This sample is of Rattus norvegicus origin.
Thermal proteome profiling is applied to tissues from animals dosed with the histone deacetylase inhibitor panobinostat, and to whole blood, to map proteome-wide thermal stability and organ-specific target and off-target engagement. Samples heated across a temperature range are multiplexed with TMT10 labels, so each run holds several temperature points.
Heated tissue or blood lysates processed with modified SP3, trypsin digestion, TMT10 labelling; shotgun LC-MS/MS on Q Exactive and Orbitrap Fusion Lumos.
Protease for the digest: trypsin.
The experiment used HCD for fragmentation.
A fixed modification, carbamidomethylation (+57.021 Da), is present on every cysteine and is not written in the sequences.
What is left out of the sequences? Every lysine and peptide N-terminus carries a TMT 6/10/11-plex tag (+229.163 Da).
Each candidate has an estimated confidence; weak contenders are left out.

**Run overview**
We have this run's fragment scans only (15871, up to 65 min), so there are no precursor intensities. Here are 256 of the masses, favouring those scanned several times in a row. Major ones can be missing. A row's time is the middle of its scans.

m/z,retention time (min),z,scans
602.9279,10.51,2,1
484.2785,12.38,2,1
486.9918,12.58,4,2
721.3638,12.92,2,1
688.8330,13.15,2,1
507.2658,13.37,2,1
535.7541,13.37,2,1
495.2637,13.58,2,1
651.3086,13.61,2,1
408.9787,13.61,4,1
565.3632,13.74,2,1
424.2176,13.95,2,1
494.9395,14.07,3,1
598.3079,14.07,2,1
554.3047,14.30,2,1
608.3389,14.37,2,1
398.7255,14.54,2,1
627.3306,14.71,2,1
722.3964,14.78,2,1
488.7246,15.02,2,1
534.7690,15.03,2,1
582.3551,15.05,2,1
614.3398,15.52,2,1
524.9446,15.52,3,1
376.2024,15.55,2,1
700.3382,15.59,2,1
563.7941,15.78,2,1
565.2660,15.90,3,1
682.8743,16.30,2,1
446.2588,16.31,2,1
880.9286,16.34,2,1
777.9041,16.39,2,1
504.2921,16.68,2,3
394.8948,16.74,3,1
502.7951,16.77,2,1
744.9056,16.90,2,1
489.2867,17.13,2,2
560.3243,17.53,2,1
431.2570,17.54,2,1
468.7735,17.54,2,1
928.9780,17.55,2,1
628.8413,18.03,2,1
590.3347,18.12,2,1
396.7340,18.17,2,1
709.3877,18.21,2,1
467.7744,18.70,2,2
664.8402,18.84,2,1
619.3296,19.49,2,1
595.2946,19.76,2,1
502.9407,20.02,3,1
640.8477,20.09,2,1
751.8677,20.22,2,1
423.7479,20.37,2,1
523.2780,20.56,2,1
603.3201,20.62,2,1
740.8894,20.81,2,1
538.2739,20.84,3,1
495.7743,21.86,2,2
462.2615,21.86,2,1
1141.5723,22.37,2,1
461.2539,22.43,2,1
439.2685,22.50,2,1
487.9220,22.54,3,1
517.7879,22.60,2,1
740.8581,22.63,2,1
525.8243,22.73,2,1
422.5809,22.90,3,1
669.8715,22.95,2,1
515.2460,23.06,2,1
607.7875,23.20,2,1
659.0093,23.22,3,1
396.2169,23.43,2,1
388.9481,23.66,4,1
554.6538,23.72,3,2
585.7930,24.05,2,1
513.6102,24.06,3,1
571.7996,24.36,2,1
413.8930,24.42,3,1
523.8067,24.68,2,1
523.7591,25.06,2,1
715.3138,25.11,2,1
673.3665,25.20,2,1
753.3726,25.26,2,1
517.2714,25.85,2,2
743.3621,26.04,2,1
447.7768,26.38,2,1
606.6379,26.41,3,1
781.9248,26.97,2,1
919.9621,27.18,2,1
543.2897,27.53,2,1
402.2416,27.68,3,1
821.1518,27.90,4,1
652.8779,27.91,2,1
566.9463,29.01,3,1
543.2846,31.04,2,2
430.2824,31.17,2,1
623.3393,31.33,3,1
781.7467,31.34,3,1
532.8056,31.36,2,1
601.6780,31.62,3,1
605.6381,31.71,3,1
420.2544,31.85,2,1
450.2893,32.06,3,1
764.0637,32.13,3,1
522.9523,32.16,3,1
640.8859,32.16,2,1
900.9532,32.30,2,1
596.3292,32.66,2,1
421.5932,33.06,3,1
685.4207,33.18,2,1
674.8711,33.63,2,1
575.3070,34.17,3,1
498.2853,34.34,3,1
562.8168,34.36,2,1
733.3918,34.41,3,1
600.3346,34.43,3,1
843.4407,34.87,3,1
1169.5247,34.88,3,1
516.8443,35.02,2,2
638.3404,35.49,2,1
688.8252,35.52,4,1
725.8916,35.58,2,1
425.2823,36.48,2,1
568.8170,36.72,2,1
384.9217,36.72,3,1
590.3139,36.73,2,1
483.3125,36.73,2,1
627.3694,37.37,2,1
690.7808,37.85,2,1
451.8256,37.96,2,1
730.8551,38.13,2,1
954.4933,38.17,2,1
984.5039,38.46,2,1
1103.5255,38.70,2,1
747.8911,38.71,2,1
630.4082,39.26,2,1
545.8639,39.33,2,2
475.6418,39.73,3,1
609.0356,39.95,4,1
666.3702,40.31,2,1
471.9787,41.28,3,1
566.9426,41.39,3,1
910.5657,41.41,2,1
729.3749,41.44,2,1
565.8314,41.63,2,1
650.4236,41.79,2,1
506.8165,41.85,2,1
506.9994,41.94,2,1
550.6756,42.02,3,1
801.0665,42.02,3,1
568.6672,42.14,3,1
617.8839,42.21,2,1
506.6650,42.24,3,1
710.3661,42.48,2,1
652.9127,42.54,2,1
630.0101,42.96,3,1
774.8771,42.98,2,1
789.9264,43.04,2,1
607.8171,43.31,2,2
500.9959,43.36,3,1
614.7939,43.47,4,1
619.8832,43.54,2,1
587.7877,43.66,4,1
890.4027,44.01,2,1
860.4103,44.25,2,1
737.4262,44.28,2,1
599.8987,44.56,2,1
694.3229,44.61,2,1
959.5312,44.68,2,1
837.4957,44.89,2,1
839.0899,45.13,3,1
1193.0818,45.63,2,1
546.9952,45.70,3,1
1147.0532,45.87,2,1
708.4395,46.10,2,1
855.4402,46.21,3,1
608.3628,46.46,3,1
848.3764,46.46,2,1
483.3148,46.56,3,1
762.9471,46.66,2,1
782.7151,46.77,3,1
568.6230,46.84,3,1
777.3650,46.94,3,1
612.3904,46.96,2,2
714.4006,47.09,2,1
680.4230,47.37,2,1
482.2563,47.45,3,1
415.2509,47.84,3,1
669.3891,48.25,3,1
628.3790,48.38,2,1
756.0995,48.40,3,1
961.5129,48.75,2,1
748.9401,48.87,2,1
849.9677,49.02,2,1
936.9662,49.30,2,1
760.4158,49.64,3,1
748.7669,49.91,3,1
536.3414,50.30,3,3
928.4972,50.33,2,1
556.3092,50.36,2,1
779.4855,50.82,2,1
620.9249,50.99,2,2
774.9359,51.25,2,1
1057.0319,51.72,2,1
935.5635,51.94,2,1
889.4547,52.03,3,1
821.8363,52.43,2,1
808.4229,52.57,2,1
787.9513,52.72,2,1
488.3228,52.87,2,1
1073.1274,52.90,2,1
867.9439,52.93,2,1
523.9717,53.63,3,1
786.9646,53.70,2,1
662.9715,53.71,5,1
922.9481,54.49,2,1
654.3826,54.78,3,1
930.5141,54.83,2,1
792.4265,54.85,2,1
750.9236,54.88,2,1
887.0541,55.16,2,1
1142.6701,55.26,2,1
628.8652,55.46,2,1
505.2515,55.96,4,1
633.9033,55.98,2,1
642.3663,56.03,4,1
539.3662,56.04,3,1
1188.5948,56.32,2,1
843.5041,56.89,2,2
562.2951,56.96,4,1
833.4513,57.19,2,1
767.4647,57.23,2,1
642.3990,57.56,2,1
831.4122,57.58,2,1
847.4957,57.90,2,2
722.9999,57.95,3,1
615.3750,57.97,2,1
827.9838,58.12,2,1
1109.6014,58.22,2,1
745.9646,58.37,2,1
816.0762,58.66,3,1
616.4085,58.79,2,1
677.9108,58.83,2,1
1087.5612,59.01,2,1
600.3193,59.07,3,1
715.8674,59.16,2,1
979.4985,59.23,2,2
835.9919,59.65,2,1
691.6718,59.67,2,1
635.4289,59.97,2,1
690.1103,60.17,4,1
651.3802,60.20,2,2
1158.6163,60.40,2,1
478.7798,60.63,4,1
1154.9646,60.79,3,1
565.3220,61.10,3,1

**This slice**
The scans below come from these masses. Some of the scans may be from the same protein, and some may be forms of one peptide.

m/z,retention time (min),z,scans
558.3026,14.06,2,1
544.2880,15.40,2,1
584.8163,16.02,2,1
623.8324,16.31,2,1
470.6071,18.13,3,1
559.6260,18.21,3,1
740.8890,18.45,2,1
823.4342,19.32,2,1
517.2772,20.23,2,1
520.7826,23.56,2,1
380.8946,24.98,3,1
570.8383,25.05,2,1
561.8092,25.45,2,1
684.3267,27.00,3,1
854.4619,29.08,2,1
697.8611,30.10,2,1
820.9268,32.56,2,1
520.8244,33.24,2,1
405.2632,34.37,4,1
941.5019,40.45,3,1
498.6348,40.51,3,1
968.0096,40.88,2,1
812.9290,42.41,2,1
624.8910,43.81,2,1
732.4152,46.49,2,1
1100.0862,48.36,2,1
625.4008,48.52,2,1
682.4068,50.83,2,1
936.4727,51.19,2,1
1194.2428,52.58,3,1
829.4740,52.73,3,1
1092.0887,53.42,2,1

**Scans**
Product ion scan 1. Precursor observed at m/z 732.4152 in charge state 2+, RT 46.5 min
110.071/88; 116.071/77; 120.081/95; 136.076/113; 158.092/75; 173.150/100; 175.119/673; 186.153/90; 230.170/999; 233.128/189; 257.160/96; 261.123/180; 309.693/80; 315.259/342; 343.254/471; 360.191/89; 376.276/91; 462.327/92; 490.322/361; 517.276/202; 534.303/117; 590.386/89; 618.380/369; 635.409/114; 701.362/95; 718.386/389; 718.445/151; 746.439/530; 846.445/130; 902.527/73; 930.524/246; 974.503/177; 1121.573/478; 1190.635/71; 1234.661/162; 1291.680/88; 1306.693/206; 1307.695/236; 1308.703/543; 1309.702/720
Peptide: LFQQPSPYVR
How sure: very strong, 99%
Interpreted peaks: imm(F) at 120.08 | imm(Y) at 136.08 | y1-NH3 at 158.09 | y1 at 175.12 | tag ion at 230.17 | internal PY-CO at 233.13 | y2-NH3 at 257.16 | internal PY at 261.12 | a1 at 315.26 | b1 at 343.25 | internal PYV at 360.19 | a2 at 462.33 | b2 at 490.32 | y4-NH3 at 517.28 | y4 at 534.30 | a3 at 590.39 | b3 at 618.38 | y6-NH3 at 701.36 | y6 at 718.39 | a4 at 718.45 | b4 at 746.44 | y7 at 846.45 | a6 at 902.53 | b6 at 930.52 | y8 at 974.50 | y9 at 1121.57 | b8 at 1190.64

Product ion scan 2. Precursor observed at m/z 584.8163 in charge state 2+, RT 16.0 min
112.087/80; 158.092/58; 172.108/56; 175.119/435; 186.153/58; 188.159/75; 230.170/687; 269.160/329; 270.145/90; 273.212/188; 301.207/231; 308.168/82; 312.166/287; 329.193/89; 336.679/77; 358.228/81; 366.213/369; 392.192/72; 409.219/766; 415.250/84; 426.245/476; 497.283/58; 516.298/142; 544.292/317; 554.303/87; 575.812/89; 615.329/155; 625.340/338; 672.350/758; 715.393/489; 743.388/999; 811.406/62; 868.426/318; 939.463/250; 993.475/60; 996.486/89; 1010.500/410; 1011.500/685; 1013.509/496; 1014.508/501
Peptide: AGGEAGAPPGR
How sure: very strong, 99%
Interpreted peaks: imm(R-NH3) at 112.09 | y1-NH3 at 158.09 | y1 at 175.12 | tag ion at 230.17 | a1 at 273.21 | b1 at 301.21 | y3-NH3 at 312.17 | y3 at 329.19 | b2 at 358.23 | y4-NH3 at 409.22 | b3 at 415.25 | y4 at 426.25 | y5 at 497.28 | a4 at 516.30 | b4 at 544.29 | y6 at 554.30 | precursor-H2O++ at 575.81 | b5 at 615.33 | y7 at 625.34 | b6 at 672.35 | a7 at 715.39 | b7 at 743.39 | y9 at 811.41 | y10 at 868.43

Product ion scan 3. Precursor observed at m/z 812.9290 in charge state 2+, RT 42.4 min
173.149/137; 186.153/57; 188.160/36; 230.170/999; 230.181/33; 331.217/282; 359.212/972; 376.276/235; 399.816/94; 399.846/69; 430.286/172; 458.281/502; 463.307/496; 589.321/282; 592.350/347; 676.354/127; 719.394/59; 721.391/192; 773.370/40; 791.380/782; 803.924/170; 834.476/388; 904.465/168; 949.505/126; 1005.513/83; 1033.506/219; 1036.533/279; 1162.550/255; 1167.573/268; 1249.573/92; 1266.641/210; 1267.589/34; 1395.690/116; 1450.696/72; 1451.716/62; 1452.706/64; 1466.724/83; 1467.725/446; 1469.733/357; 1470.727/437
Peptide: EVMSDLEESK
How sure: very strong, 99%
Interpreted peaks: tag ion at 230.17 | a1 at 331.22 | b1 at 359.21 | y1 at 376.28 | a2 at 430.29 | b2 at 458.28 | y2 at 463.31 | b3 at 589.32 | y3 at 592.35 | b4 at 676.35 | y4 at 721.39 | b5-H2O at 773.37 | b5 at 791.38 | precursor-H2O++ at 803.92 | y5 at 834.48 | b6 at 904.47 | y6 at 949.51 | a7 at 1005.51 | b7 at 1033.51 | y7 at 1036.53 | b8 at 1162.55 | y8 at 1167.57 | b9 at 1249.57 | y9 at 1266.64

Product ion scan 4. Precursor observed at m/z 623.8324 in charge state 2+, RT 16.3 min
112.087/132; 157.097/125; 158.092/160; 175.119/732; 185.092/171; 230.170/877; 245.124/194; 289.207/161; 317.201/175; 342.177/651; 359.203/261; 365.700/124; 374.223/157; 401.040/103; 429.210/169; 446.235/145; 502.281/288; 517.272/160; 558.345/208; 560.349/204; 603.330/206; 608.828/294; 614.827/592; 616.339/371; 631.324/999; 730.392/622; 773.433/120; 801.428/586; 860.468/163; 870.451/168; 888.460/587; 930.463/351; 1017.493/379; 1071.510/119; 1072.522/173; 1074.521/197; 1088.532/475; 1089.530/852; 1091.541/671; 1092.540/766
Peptide: SGQEVASPSR
How sure: very strong, 99%
Interpreted peaks: imm(R-NH3) at 112.09 | internal SP-CO at 157.10 | y1-NH3 at 158.09 | y1 at 175.12 | internal SP at 185.09 | tag ion at 230.17 | y2-NH3 at 245.12 | a1 at 289.21 | b1 at 317.20 | y3-NH3 at 342.18 | y3 at 359.20 | b2 at 374.22 | y4-NH3 at 429.21 | y4 at 446.24 | b3 at 502.28 | y5 at 517.27 | a4 at 603.33 | precursor-H2O++ at 614.83 | y6 at 616.34 | b4 at 631.32 | b5 at 730.39 | a6 at 773.43 | b6 at 801.43 | a7 at 860.47 | b7-H2O at 870.45 | b7 at 888.46 | y9 at 930.46

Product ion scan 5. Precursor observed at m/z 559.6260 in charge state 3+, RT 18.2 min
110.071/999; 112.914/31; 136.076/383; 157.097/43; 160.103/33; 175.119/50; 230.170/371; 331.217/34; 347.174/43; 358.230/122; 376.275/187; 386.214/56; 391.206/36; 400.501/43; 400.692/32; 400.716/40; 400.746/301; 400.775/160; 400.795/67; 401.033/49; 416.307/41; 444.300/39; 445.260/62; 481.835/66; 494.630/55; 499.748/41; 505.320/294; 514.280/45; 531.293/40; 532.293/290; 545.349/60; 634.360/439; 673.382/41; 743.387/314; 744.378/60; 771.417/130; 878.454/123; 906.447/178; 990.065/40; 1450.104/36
Peptide: QSSPNYHEEK
How sure: very strong, 99%
Interpreted peaks: imm(H) at 110.07 | imm(Y) at 136.08 | tag ion at 230.17 | b1 at 358.23 | y1 at 376.28 | y4++ at 386.21 | b2 at 445.26 | y2 at 505.32 | b3-H2O at 514.28 | b3 at 532.29 | y3 at 634.36 | b5 at 743.39 | y4 at 771.42 | a6 at 878.45 | b6 at 906.45

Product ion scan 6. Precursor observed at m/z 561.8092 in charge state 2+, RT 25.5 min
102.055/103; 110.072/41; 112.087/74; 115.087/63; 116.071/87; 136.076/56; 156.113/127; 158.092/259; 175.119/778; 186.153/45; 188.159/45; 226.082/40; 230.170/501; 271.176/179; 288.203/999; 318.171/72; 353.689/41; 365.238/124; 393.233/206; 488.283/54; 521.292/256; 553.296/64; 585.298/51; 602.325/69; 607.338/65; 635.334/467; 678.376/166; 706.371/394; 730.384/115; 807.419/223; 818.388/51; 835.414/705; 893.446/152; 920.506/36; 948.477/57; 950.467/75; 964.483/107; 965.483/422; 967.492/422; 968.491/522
Peptide: YQNAELR
How sure: very strong, 99%
Interpreted peaks: imm(E) at 102.06 | imm(R-NH3) at 112.09 | imm(Y) at 136.08 | y1-NH3 at 158.09 | y1 at 175.12 | tag ion at 230.17 | y2-NH3 at 271.18 | y2 at 288.20 | a1 at 365.24 | b1 at 393.23 | y4 at 488.28 | b2 at 521.29 | precursor-NH3++ at 553.30 | y5-NH3 at 585.30 | y5 at 602.33 | a3 at 607.34 | b3 at 635.33 | a4 at 678.38 | b4 at 706.37 | y6 at 730.38 | a5 at 807.42 | b5-NH3 at 818.39 | b5 at 835.41

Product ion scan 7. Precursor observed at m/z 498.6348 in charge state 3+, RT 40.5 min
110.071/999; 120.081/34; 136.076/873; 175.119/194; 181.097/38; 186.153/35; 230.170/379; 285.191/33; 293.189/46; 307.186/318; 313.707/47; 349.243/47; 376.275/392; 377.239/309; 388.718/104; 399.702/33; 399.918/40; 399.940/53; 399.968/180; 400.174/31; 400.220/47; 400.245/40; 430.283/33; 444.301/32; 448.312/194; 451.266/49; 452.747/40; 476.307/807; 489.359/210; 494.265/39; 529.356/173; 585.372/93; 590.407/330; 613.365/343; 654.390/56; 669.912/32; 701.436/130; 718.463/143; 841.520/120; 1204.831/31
Peptide: FVHYQTLK
How sure: very strong, 99%
Interpreted peaks: imm(H) at 110.07 | imm(F) at 120.08 | imm(Y) at 136.08 | tag ion at 230.17 | b3++ at 307.19 | a1 at 349.24 | y1 at 376.28 | b1 at 377.24 | b4++ at 388.72 | a2 at 448.31 | b5++ at 452.75 | b2 at 476.31 | y2 at 489.36 | b6-H2O++ at 494.27 | a3 at 585.37 | y3 at 590.41 | b3 at 613.37 | y4-NH3 at 701.44 | y4 at 718.46

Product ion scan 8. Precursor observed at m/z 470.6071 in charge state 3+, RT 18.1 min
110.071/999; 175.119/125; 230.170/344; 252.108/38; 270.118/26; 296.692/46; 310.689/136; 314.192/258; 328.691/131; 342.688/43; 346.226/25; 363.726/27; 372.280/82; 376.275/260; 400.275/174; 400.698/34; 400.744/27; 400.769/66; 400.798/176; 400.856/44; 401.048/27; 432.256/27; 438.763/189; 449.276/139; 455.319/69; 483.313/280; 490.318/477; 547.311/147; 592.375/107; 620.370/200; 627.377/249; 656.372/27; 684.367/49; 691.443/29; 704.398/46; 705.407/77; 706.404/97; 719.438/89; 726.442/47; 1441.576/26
Peptide: GLM[Oxidation]HVHNK
How sure: very strong, 99%
Interpreted peaks: imm(H) at 110.07 | tag ion at 230.17 | internal HN at 252.11 | y3++ at 314.19 | b4++ at 342.69 | y4++ at 363.73 | a2 at 372.28 | y1 at 376.28 | b2 at 400.28 | y5++ at 432.26 | precursor-CH4SO+++ at 449.28 | b3-CH4SO at 483.31 | y2 at 490.32 | b3 at 547.31 | b4-CH4SO at 620.37 | y3 at 627.38 | a4 at 656.37 | b4 at 684.37 | precursor++ at 705.41 | b5-CH4SO at 719.44 | y4 at 726.44

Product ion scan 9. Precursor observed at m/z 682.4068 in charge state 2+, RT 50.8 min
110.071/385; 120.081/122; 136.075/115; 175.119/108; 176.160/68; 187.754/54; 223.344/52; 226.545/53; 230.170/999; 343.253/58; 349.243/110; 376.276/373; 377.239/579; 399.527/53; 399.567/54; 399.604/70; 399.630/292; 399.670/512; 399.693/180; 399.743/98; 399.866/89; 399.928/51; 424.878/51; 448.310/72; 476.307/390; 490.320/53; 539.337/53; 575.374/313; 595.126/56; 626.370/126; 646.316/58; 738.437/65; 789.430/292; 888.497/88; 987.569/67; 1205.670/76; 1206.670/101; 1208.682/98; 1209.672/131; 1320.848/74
Peptide: FVVYSYK
How sure: very strong, 99%
Interpreted peaks: imm(F) at 120.08 | imm(Y) at 136.08 | tag ion at 230.17 | a1 at 349.24 | y1 at 376.28 | b1 at 377.24 | a2 at 448.31 | b2 at 476.31 | y2 at 539.34 | b3 at 575.37 | y3 at 626.37 | b4 at 738.44 | y4 at 789.43 | y5 at 888.50 | y6 at 987.57

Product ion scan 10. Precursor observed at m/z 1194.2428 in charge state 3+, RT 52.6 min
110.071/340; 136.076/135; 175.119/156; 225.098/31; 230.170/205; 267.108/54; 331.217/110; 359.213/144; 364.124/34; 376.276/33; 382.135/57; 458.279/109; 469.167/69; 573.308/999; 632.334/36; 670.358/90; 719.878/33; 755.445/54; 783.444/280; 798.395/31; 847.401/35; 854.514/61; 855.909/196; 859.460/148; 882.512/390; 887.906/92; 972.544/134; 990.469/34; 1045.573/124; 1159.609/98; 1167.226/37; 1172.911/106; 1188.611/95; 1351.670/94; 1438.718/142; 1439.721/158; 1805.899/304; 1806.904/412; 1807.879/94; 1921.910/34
Peptide: EVDPLVYNM[Oxidation]SHEDPGNVSYSEIGGLSEQIR at M+1
How sure: strong, 85%
Could also be: EVDPLVYNM[Oxidation]SHEDPGN[Deamidated]VSYSEIGGLSEQIR [very weak, 5%]
Interpreted peaks, assuming the first: imm(H) at 110.07 | imm(Y) at 136.08 | y1 at 175.12 | internal SH at 225.10 | tag ion at 230.17 | internal HE at 267.11 | a1 at 331.22 | b1 at 359.21 | internal HED-H2O at 364.12 | internal HED at 382.14 | b2 at 458.28 | internal SHED at 469.17 | b3 at 573.31 | y5 at 632.33 | b4 at 670.36 | a5 at 755.45 | b5 at 783.44 | a6 at 854.51 | y8 at 859.46 | b6 at 882.51 | b13++ at 887.91 | y9 at 972.54 | b7 at 1045.57 | b8 at 1159.61 | y11 at 1188.61 | y12 at 1351.67 | y13 at 1438.72 | y13 13C at 1439.72 | y17 at 1805.90 | y17 13C at 1806.90

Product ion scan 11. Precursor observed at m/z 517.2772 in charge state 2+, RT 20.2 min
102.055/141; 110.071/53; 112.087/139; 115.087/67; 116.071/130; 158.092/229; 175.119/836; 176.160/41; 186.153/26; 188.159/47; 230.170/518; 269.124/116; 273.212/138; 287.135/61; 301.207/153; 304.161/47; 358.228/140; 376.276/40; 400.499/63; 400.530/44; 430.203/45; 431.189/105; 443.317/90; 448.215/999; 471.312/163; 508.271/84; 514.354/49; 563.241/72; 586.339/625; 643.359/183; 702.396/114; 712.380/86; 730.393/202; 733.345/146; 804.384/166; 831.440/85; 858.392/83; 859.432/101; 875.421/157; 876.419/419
Peptide: AGLDGSER
How sure: very strong, 98%
Interpreted peaks: imm(E) at 102.06 | imm(R-NH3) at 112.09 | y1-NH3 at 158.09 | y1 at 175.12 | tag ion at 230.17 | a1 at 273.21 | y2-NH3 at 287.14 | b1 at 301.21 | y2 at 304.16 | b2 at 358.23 | y4-H2O at 430.20 | y4-NH3 at 431.19 | a3 at 443.32 | y4 at 448.22 | b3 at 471.31 | precursor-H2O++ at 508.27 | y5 at 563.24 | b4 at 586.34 | b5 at 643.36 | a6 at 702.40 | b6-H2O at 712.38 | b6 at 730.39 | y7 at 733.35 | a7 at 831.44 | b7 at 859.43

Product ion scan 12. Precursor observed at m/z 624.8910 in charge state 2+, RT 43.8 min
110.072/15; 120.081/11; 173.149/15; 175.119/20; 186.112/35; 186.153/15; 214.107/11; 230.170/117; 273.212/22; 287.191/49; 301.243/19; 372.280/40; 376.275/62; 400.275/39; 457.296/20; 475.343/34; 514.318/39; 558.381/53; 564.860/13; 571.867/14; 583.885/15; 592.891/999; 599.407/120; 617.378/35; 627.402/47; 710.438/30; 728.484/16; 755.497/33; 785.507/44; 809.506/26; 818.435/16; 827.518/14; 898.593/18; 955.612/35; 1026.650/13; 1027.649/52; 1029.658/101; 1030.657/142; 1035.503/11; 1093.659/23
Peptide: GLGGIM[Oxidation]VK
How sure: strong, 90%
Interpreted peaks: tag ion at 230.17 | b1 at 287.19 | a2 at 372.28 | y1 at 376.28 | b2 at 400.28 | b3 at 457.30 | y2 at 475.34 | b4 at 514.32 | y3-CH4SO at 558.38 | precursor-CH4SO++ at 592.89 | a5 at 599.41 | b5 at 627.40 | b6-CH4SO at 710.44 | y5-CH4SO at 728.48 | y6-CH4SO at 785.51 | b7-CH4SO at 809.51 | y7-CH4SO at 898.59

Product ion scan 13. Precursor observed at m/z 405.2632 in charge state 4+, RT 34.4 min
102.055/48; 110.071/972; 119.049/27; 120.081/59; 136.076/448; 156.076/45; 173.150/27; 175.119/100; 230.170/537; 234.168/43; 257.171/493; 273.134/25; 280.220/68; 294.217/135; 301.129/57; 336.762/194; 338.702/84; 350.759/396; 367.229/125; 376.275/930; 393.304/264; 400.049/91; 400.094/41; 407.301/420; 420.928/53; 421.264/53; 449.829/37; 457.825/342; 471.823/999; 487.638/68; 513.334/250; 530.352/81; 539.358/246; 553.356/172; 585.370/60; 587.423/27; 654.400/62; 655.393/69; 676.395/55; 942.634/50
Peptide: KLIEYHK
How sure: very strong, 99%
Interpreted peaks: imm(E) at 102.06 | imm(H) at 110.07 | imm(Y) at 136.08 | tag ion at 230.17 | y2++ at 257.17 | internal YH-CO at 273.13 | b1++ at 294.22 | internal YH at 301.13 | y3++ at 338.70 | b2++ at 350.76 | y1 at 376.28 | b3++ at 407.30 | b4++ at 471.82 | y2 at 513.33 | b5++ at 553.36 | b1 at 587.42 | y3 at 676.40 | b4 at 942.63

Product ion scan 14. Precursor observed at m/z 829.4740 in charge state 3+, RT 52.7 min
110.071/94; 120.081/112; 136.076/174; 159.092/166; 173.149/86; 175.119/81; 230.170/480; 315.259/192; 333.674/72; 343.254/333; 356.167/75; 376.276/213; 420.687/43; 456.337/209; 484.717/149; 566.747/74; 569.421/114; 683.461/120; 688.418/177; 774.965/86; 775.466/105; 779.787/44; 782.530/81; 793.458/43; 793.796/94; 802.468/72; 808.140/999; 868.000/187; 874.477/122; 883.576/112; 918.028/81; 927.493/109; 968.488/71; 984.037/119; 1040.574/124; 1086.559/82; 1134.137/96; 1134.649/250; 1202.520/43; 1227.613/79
Peptide: LLLNVTPTVRPDADQM[Oxidation]TK
How sure: very strong, 99%
Interpreted peaks: tag ion at 230.17 | a1 at 315.26 | b1 at 343.25 | y1 at 376.28 | b2 at 456.34 | b3 at 569.42 | b4 at 683.46 | y4-CH4SO at 688.42 | b12++ at 774.97 | b12++ 13C at 775.47 | b5 at 782.53 | precursor-CH4SO+++ at 808.14 | b14++ at 868.00 | y6-CH4SO at 874.48 | b6 at 883.58 | y8-CH4SO at 1086.56

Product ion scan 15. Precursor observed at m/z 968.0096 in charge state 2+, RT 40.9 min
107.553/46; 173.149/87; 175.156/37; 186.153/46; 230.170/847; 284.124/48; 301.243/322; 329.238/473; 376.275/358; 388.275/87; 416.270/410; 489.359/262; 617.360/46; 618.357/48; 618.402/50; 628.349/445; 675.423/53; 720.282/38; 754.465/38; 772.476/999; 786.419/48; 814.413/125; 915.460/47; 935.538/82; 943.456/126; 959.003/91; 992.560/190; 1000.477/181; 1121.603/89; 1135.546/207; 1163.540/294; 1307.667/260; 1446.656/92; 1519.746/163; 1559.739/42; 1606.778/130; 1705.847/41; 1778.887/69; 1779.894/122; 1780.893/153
Peptide: VSPDGEEGYPGELK
How sure: very strong, 99%
Interpreted peaks: tag ion at 230.17 | internal PGE at 284.12 | a1 at 301.24 | b1 at 329.24 | y1 at 376.28 | a2 at 388.28 | b2 at 416.27 | y2 at 489.36 | y3 at 618.40 | b4 at 628.35 | y4 at 675.42 | y5-H2O at 754.47 | y5 at 772.48 | a6 at 786.42 | b6 at 814.41 | a7 at 915.46 | y6 at 935.54 | b7 at 943.46 | precursor-H2O++ at 959.00 | y7 at 992.56 | b8 at 1000.48 | y8 at 1121.60 | a9 at 1135.55 | b9 at 1163.54 | y10 at 1307.67 | b12 at 1446.66 | y12 at 1519.75 | b13 at 1559.74 | y13 at 1606.78

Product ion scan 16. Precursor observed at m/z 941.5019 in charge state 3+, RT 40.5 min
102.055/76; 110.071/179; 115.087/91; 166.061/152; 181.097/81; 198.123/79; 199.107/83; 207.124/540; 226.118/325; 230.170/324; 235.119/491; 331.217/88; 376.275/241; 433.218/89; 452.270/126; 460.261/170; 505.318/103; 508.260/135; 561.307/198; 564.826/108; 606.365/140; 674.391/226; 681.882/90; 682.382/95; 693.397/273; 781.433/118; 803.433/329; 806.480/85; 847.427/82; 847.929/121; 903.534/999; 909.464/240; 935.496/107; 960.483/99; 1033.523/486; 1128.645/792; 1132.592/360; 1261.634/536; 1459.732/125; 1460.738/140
Peptide: TETIETEVEPTPHPQPLSTEK at M+1
How sure: very strong, 99%
Interpreted peaks: imm(E) at 102.06 | imm(H) at 110.07 | internal PT-H2O at 181.10 | internal PQ-CO at 198.12 | internal PT at 199.11 | internal PH-CO at 207.12 | internal PQ at 226.12 | tag ion at 230.17 | internal PH at 235.12 | b1 at 331.22 | y1 at 376.28 | internal PTPH at 433.22 | y6++ at 452.27 | b2 at 460.26 | y2 at 505.32 | b3 at 561.31 | y8++ at 564.83 | y3 at 606.37 | b4 at 674.39 | y10++ at 681.88 | y10++ 13C at 682.38 | y4 at 693.40 | b5 at 803.43 | y5 at 806.48 | b13++ at 847.43 | b13++ 13C at 847.93 | y6 at 903.53 | precursor-NH3+++ at 935.50 | b7 at 1033.52 | y8 at 1128.65 | b8 at 1132.59 | b9 at 1261.63 | b11 at 1459.73 | b11 13C at 1460.74

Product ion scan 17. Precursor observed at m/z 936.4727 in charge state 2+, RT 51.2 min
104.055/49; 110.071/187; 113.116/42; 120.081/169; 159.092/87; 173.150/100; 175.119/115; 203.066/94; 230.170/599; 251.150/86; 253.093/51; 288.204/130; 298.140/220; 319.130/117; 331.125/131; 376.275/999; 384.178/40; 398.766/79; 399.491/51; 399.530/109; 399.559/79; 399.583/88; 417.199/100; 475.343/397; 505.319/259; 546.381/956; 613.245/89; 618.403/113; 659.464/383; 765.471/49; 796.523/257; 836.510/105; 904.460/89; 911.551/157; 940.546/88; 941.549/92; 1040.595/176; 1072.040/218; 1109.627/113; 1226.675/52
Peptide: unidentified

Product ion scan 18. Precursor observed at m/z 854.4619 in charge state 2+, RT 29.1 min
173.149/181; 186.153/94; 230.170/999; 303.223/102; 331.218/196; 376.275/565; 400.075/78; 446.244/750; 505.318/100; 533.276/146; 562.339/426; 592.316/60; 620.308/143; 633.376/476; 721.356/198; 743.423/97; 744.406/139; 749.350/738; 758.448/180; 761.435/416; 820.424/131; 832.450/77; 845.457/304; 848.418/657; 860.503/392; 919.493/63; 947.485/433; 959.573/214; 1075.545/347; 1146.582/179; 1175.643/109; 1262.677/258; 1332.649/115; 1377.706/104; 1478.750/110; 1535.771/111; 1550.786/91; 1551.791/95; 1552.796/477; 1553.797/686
Peptide: TDSSEVVQAGEK
How sure: very strong, 99%
Interpreted peaks: tag ion at 230.17 | a1 at 303.22 | b1 at 331.22 | y1 at 376.28 | b2 at 446.24 | y2 at 505.32 | b3 at 533.28 | y3 at 562.34 | a4 at 592.32 | b4 at 620.31 | y4 at 633.38 | a5 at 721.36 | y5-H2O at 743.42 | y5-NH3 at 744.41 | b5 at 749.35 | y5 at 761.44 | a6 at 820.42 | precursor-H2O++ at 845.46 | b6 at 848.42 | y6 at 860.50 | a7 at 919.49 | b7 at 947.49 | y7 at 959.57 | b8 at 1075.55 | b9 at 1146.58 | y9 at 1175.64 | y10 at 1262.68 | b11 at 1332.65 | y11 at 1377.71

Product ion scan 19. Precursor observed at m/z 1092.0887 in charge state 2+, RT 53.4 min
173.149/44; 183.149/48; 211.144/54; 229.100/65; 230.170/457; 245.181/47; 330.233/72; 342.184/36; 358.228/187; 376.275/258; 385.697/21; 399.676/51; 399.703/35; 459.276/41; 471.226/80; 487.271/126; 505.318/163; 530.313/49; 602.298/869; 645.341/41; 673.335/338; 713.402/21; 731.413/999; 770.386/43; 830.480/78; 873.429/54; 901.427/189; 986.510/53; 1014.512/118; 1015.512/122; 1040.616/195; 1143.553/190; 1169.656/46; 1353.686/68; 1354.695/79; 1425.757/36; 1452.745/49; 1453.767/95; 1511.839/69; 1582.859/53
Peptide: QEDAPMIEPLVPEEK
How sure: very strong, 99%
Interpreted peaks: internal PL-CO at 183.15 | internal PL at 211.14 | internal PM at 229.10 | tag ion at 230.17 | a1 at 330.23 | internal PMI at 342.18 | b1 at 358.23 | y1 at 376.28 | a2 at 459.28 | internal PMIE at 471.23 | b2 at 487.27 | y2 at 505.32 | b3 at 602.30 | a4 at 645.34 | b4 at 673.34 | y4-H2O at 713.40 | y4 at 731.41 | b5 at 770.39 | y5 at 830.48 | a6 at 873.43 | b6 at 901.43 | a7 at 986.51 | b7 at 1014.51 | b7 13C at 1015.51 | y7 at 1040.62 | b8 at 1143.55 | y8 at 1169.66 | b10 at 1353.69 | b10 13C at 1354.70

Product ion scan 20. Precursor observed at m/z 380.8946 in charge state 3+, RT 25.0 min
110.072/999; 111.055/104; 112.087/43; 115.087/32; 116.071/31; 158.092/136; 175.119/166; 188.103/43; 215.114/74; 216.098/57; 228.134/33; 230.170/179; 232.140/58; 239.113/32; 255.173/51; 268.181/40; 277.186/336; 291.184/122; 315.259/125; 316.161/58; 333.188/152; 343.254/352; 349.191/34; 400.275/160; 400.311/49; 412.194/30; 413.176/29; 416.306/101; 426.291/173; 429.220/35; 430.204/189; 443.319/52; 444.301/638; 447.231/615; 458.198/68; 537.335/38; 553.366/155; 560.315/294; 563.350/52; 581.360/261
Peptide: LTHINTGR
How sure: very strong, 99%
Interpreted peaks: imm(H) at 110.07 | imm(R-NH3) at 112.09 | y1-NH3 at 158.09 | y1 at 175.12 | internal NT-CO at 188.10 | y2-NH3 at 215.11 | internal NT at 216.10 | internal IN at 228.13 | tag ion at 230.17 | y2 at 232.14 | internal TH at 239.11 | b3++ at 291.18 | a1 at 315.26 | y3-NH3 at 316.16 | y3 at 333.19 | b1 at 343.25 | y6++ at 349.19 | a2 at 416.31 | b2-H2O at 426.29 | y4-H2O at 429.22 | y4-NH3 at 430.20 | b2 at 444.30 | y4 at 447.23 | a3 at 553.37 | y5 at 560.32 | b3-H2O at 563.35 | b3 at 581.36

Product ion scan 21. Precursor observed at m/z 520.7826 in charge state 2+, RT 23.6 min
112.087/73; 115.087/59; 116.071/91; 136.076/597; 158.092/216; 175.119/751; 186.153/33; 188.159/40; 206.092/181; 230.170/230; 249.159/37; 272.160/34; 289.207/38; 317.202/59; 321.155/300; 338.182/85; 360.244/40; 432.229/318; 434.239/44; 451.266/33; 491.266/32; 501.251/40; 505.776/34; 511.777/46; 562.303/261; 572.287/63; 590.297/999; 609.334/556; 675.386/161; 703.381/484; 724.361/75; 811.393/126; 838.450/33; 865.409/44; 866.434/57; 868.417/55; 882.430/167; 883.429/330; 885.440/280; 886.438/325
Peptide: SDSAIYR
How sure: very strong, 98%
Interpreted peaks: imm(R-NH3) at 112.09 | imm(Y) at 136.08 | y1-NH3 at 158.09 | y1 at 175.12 | tag ion at 230.17 | internal SAI at 272.16 | a1 at 289.21 | b1 at 317.20 | y2-NH3 at 321.16 | y2 at 338.18 | b2 at 432.23 | y3-NH3 at 434.24 | y3 at 451.27 | a3 at 491.27 | b3-H2O at 501.25 | precursor-H2O++ at 511.78 | a4 at 562.30 | b4-H2O at 572.29 | b4 at 590.30 | y5 at 609.33 | a5 at 675.39 | b5 at 703.38 | y6 at 724.36

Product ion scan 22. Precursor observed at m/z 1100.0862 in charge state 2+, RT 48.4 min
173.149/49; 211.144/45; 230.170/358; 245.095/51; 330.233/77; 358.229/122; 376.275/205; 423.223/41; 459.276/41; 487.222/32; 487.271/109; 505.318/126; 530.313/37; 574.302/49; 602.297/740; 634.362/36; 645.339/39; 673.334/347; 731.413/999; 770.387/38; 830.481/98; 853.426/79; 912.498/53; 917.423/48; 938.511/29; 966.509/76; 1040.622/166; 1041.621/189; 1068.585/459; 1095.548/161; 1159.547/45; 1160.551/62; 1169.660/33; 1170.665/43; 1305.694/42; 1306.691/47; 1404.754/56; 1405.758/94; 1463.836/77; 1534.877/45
Relative to scan 19, the neutral mass is about 15.99 Da heavier. Recurring here: scan 19's b4, b5, y1, y2, y4, y5, y7 and y8. Shifted by that mass: that scan's b6 to 917.42, b8 to 1159.55.
Peptide: QEDAPM[Oxidation]IEPLVPEEK
How sure: very strong, 99%
Interpreted peaks: internal PL at 211.14 | tag ion at 230.17 | internal PM[Oxidation] at 245.10 | a1 at 330.23 | b1 at 358.23 | y1 at 376.28 | a2 at 459.28 | internal PM[Oxidation]IE at 487.22 | b2 at 487.27 | y2 at 505.32 | a3 at 574.30 | b3 at 602.30 | y3 at 634.36 | a4 at 645.34 | b4 at 673.33 | y4 at 731.41 | b5 at 770.39 | y5 at 830.48 | b6-CH4SO at 853.43 | b6 at 917.42 | b7-CH4SO at 966.51 | y7 at 1040.62 | y7 13C at 1041.62 | b8-CH4SO at 1095.55 | b8 at 1159.55 | b8 13C at 1160.55 | y8 at 1169.66 | y8 13C at 1170.67 | b10-CH4SO at 1305.69 | b10-CH4SO 13C at 1306.69 | b11-CH4SO at 1404.75 | b11-CH4SO 13C at 1405.76

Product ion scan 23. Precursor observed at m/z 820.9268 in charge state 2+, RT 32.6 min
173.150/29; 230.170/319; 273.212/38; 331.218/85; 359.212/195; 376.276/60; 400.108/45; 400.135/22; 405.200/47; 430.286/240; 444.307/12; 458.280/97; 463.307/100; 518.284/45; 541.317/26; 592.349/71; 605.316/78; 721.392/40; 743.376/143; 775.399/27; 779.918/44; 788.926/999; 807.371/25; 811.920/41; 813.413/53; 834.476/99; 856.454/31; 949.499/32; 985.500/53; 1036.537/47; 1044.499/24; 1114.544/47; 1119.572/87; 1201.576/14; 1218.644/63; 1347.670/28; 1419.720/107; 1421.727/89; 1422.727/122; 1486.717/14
Relative to scan 3, this peptide measures about 16.00 Da heavier. The peaks in common include that scan's b2, y1, y2, y3, y4, y5, y6 and y7. Shifted by that mass: that scan's b3 to 605.32, b5 to 807.37.
Peptide: EVM[Oxidation]SDLEESK
How sure: very strong, 99%
Interpreted peaks: tag ion at 230.17 | a1 at 331.22 | b1 at 359.21 | y1 at 376.28 | a2 at 430.29 | b2 at 458.28 | y2 at 463.31 | b3-CH4SO at 541.32 | y3 at 592.35 | b3 at 605.32 | y4 at 721.39 | b5-CH4SO at 743.38 | precursor-CH4SO++ at 788.93 | b5 at 807.37 | precursor-H2O++ at 811.92 | y5 at 834.48 | y6 at 949.50 | b7-CH4SO at 985.50 | y7 at 1036.54 | b8-CH4SO at 1114.54 | y8-CH4SO at 1119.57 | b9-CH4SO at 1201.58 | y9-CH4SO at 1218.64

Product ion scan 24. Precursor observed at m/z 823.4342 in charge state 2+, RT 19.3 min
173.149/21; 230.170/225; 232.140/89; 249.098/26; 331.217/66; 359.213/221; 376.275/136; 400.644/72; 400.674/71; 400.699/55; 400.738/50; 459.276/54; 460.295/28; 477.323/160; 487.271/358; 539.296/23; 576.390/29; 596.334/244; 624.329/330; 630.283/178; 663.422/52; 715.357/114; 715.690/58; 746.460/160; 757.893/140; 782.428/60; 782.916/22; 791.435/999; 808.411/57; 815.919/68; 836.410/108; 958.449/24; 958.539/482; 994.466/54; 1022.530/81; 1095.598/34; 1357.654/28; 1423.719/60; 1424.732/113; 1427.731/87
Peptide: EQHPDM[Oxidation]SVTK
How sure: very strong, 99%
Interpreted peaks: tag ion at 230.17 | a1 at 331.22 | b1 at 359.21 | y1 at 376.28 | a2 at 459.28 | y2-NH3 at 460.30 | y2 at 477.32 | b2 at 487.27 | y3 at 576.39 | a3 at 596.33 | b3 at 624.33 | y4 at 663.42 | y5-CH4SO at 746.46 | precursor-CH4SO++ at 791.44 | a5 at 808.41 | b5 at 836.41 | y7-CH4SO at 958.54 | y7 at 1022.53 | y8-CH4SO at 1095.60

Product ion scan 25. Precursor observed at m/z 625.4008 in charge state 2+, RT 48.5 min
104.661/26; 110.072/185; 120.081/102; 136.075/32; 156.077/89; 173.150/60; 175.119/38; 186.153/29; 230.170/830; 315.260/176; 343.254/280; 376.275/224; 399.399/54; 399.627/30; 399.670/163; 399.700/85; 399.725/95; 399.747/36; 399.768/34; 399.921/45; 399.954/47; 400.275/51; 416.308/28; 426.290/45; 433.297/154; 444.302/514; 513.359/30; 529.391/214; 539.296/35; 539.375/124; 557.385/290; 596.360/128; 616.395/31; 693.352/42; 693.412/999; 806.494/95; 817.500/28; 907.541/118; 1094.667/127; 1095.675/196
Peptide: ITIPYGK
How sure: very strong, 99%
Interpreted peaks: imm(Y) at 136.08 | tag ion at 230.17 | a1 at 315.26 | b1 at 343.25 | y1 at 376.28 | a2 at 416.31 | b2-H2O at 426.29 | y2 at 433.30 | b2 at 444.30 | a3 at 529.39 | b3-H2O at 539.38 | b3 at 557.39 | y3 at 596.36 | precursor-H2O++ at 616.40 | y4 at 693.41 | y5 at 806.49 | b5 at 817.50 | y6 at 907.54

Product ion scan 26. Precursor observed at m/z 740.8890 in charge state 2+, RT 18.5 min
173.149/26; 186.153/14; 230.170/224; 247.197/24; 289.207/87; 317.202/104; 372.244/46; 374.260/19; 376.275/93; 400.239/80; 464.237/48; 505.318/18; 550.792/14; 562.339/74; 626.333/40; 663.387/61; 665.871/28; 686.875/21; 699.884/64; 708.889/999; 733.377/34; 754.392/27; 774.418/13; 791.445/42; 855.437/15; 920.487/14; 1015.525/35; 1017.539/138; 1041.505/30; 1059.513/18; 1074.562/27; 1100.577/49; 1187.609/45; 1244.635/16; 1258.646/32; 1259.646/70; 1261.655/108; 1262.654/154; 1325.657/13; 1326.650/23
Peptide: SM[Oxidation]PEQTGEK
How sure: very strong, 99%
Interpreted peaks: tag ion at 230.17 | a1 at 289.21 | b1 at 317.20 | y1 at 376.28 | b2-CH4SO at 400.24 | b2 at 464.24 | y2 at 505.32 | y3 at 562.34 | b4-CH4SO at 626.33 | y4 at 663.39 | precursor-CH4SO++ at 708.89 | b5-CH4SO at 754.39 | y5-NH3 at 774.42 | y5 at 791.45 | b6-CH4SO at 855.44 | y6 at 920.49 | y7 at 1017.54 | b8-CH4SO at 1041.51 | y8-CH4SO at 1100.58

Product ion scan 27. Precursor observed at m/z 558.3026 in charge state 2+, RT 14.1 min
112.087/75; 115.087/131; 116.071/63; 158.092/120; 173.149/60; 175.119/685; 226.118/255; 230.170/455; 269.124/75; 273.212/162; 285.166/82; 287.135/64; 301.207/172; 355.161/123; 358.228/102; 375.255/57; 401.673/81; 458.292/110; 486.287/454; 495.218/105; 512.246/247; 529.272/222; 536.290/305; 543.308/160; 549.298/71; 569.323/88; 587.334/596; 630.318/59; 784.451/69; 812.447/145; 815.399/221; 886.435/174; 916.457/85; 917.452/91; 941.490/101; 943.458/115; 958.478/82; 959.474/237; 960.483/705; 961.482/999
Peptide: AGQTPQER
How sure: very strong, 99%
Interpreted peaks: imm(R-NH3) at 112.09 | y1-NH3 at 158.09 | y1 at 175.12 | internal PQ at 226.12 | tag ion at 230.17 | a1 at 273.21 | y2-NH3 at 287.14 | b1 at 301.21 | internal PQE at 355.16 | b2 at 358.23 | a3 at 458.29 | b3 at 486.29 | y4-NH3 at 512.25 | y4 at 529.27 | precursor-H2O++ at 549.30 | b4-H2O at 569.32 | b4 at 587.33 | y5 at 630.32 | a6 at 784.45 | b6 at 812.45 | y7 at 815.40 | b7 at 941.49

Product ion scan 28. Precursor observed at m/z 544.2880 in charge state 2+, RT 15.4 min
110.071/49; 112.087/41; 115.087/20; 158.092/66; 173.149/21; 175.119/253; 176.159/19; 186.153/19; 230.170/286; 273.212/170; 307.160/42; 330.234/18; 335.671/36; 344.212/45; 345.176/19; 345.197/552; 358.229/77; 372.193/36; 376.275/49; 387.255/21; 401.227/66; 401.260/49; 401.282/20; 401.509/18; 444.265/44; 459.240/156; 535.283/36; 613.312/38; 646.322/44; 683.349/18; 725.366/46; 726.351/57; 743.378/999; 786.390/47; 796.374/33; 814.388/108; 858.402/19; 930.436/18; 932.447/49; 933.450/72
Peptide: DPGGGGGSVR
How sure: very strong, 98%
Interpreted peaks: imm(R-NH3) at 112.09 | y1-NH3 at 158.09 | y1 at 175.12 | tag ion at 230.17 | b1 at 345.20 | y9++ at 372.19 | precursor-H2O++ at 535.28 | b5 at 613.31 | y8 at 646.32 | y9-H2O at 725.37 | y9-NH3 at 726.35 | y9 at 743.38 | a8 at 786.39 | b8-H2O at 796.37 | b8 at 814.39

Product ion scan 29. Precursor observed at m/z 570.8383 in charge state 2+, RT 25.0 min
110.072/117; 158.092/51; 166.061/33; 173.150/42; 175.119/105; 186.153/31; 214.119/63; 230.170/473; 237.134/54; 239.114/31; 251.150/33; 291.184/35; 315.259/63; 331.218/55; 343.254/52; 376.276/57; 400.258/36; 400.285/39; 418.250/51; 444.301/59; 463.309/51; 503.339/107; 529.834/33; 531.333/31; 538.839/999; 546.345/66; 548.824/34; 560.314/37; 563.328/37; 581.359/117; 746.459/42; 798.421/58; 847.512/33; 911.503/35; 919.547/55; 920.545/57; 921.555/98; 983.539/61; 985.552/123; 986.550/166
The same neutral mass as scan 20, in a different charge state and at about the same time. Recurring here: that scan's b1, b2, b3, y1 and y5.
Peptide: LTHINTGR
How sure: strong, 95%
Interpreted peaks: imm(H) at 110.07 | y1-NH3 at 158.09 | y1 at 175.12 | tag ion at 230.17 | a1 at 315.26 | b1 at 343.25 | b2 at 444.30 | y5 at 560.31 | b3 at 581.36 | y7 at 798.42

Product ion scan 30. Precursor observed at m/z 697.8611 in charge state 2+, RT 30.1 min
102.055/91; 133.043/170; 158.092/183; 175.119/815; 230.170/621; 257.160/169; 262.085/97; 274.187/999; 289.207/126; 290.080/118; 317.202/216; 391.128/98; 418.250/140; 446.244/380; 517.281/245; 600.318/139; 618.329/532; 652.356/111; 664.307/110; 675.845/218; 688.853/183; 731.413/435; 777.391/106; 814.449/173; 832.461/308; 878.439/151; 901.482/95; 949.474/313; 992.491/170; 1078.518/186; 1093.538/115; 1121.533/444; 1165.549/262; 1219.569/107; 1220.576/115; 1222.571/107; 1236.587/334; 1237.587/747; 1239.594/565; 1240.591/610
Peptide: SEATLTCEVR
How sure: very strong, 99%
Interpreted peaks: imm(E) at 102.06 | imm(C(cam)) at 133.04 | y1-NH3 at 158.09 | y1 at 175.12 | tag ion at 230.17 | y2-NH3 at 257.16 | internal TC at 262.09 | y2 at 274.19 | a1 at 289.21 | internal CE at 290.08 | b1 at 317.20 | internal TCE at 391.13 | a2 at 418.25 | b2 at 446.24 | b3 at 517.28 | b4-H2O at 600.32 | b4 at 618.33 | y5 at 664.31 | precursor-H2O++ at 688.85 | b5 at 731.41 | y6 at 777.39 | b6-H2O at 814.45 | b6 at 832.46 | y7 at 878.44 | y8 at 949.47 | b7 at 992.49 | y9 at 1078.52 | a8 at 1093.54 | b8 at 1121.53

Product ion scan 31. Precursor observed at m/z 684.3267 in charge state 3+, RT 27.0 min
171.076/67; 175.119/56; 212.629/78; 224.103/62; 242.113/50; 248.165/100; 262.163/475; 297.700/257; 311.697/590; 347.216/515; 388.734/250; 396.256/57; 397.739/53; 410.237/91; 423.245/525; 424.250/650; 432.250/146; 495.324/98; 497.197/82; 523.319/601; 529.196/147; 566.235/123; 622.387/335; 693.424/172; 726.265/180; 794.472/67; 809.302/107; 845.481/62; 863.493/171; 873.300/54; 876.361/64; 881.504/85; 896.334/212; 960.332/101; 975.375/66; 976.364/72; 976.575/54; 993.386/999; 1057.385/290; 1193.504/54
Peptide: GHVVATSLPSM[Oxidation]CGSCSR
How sure: very strong, 99%
Interpreted peaks: y1 at 175.12 | b2++ at 212.63 | b3++ at 262.16 | b4++ at 311.70 | b5++ at 347.22 | b6-H2O++ at 388.73 | a2 at 396.26 | b6++ at 397.74 | b2 at 424.25 | b7-H2O++ at 432.25 | a3 at 495.32 | y9-CH4SO++ at 497.20 | b3 at 523.32 | y9++ at 529.20 | y5 at 566.24 | b4 at 622.39 | b5 at 693.42 | y6 at 726.27 | b6 at 794.47 | y7-CH4SO at 809.30 | b7-H2O at 863.49 | y7 at 873.30 | b7 at 881.50 | y8-CH4SO at 896.33 | y8 at 960.33 | b8-H2O at 976.58 | y9-CH4SO at 993.39 | y9 at 1057.39 | y11-CH4SO at 1193.50

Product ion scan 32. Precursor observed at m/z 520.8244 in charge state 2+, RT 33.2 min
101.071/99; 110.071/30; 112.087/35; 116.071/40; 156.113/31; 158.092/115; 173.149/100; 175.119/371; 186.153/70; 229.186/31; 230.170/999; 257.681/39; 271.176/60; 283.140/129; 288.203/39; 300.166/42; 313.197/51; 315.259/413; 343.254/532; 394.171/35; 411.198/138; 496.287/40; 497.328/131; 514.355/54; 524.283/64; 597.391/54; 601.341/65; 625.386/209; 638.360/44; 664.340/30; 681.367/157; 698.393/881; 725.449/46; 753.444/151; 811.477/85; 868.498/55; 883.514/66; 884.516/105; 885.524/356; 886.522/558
Peptide: LPGQQLR
How sure: very strong, 99%
Interpreted peaks: imm(Q) at 101.07 | imm(R-NH3) at 112.09 | y1-NH3 at 158.09 | y1 at 175.12 | tag ion at 230.17 | y2-NH3 at 271.18 | internal PGQ at 283.14 | y2 at 288.20 | a1 at 315.26 | b1 at 343.25 | internal PGQQ at 411.20 | b3 at 497.33 | internal PGQQL at 524.28 | a4 at 597.39 | y5 at 601.34 | b4 at 625.39 | y6-NH3 at 681.37 | y6 at 698.39 | a5 at 725.45 | b5 at 753.44

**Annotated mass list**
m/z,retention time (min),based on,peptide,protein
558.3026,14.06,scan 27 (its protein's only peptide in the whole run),AGQTPQER,Far1 (rests on one peptide)
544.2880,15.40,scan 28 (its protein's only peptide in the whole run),DPGGGGGSVR,Irf2bp1 (rests on one peptide)
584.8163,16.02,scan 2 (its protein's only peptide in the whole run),AGGEAGAPPGR,Slc30a1 (rests on one peptide)
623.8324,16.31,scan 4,SGQEVASPSR,Tjap1
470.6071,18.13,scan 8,GLM[Oxidation]HVHNK,Gnpda2
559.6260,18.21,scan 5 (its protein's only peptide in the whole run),QSSPNYHEEK,Ell2 (rests on one peptide)
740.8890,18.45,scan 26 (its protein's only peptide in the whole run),SM[Oxidation]PEQTGEK,Rpl30 (rests on one peptide)
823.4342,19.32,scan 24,EQHPDM[Oxidation]SVTK,Epb41l3
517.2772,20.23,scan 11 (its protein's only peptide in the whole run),AGLDGSER,Nid2 (rests on one peptide)
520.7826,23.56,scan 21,SDSAIYR,Jam3
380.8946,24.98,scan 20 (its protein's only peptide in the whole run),LTHINTGR,Sdf2 (rests on one peptide)
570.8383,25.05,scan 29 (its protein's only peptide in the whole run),LTHINTGR,Sdf2 (rests on one peptide)
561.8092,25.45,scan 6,YQNAELR,Ampd2
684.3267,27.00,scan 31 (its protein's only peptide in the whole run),GHVVATSLPSM[Oxidation]CGSCSR,Siglec1 (rests on one peptide)
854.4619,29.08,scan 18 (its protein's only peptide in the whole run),TDSSEVVQAGEK,Uhrf1 (rests on one peptide)
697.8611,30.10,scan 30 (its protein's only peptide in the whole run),SEATLTCEVR,Nectin2 (rests on one peptide)
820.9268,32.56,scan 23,EVM[Oxidation]SDLEESK,Ampd2
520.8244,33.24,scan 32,LPGQQLR,Snx17
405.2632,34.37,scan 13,KLIEYHK,Gnpda2
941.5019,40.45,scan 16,TETIETEVEPTPHPQPLSTEK at M+1,Epb41l3
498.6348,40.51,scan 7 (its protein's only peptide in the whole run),FVHYQTLK,Ubash3a (rests on one peptide)
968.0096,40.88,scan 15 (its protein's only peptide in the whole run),VSPDGEEGYPGELK,Galm (rests on one peptide)
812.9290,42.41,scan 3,EVMSDLEESK,Ampd2
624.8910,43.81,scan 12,GLGGIM[Oxidation]VK,Mta2
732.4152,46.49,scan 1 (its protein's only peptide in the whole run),LFQQPSPYVR,Ap1g2 (rests on one peptide)
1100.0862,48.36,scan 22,QEDAPM[Oxidation]IEPLVPEEK,Epb41l3
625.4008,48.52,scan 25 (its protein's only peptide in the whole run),ITIPYGK,Nxf1 (rests on one peptide)
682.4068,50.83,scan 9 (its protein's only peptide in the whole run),FVVYSYK,Gmfg (rests on one peptide)
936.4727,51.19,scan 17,unknown,-
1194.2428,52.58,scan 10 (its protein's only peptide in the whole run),EVDPLVYNM[Oxidation]SHEDPGNVSYSEIGGLSEQIR at M+1,Psmc6 (rests on one peptide)
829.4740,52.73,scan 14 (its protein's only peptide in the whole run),LLLNVTPTVRPDADQM[Oxidation]TK,Scyl2 (rests on one peptide)
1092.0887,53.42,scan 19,QEDAPMIEPLVPEEK,Epb41l3

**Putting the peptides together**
- Scans 3, 6 and 23: 2 peptides of AMP deaminase 2 (Ampd2, Q02356). These scans cover residues 470-486 of its 824 residues.
- Scans 8 and 13: 2 peptides of Glucosamine-6-phosphate isomerase (Gnpda2, F7FL82). These scans cover residues 51-57 and 257-264 of its 276 residues.
- Scans 16, 19, 22 and 24: 3 peptides of Erythrocyte membrane protein band 4.1-like 3 (Epb41l3, A0A8I5Y1G9). These scans cover residues 614-628, 633-653 and 867-876 of its 892 residues.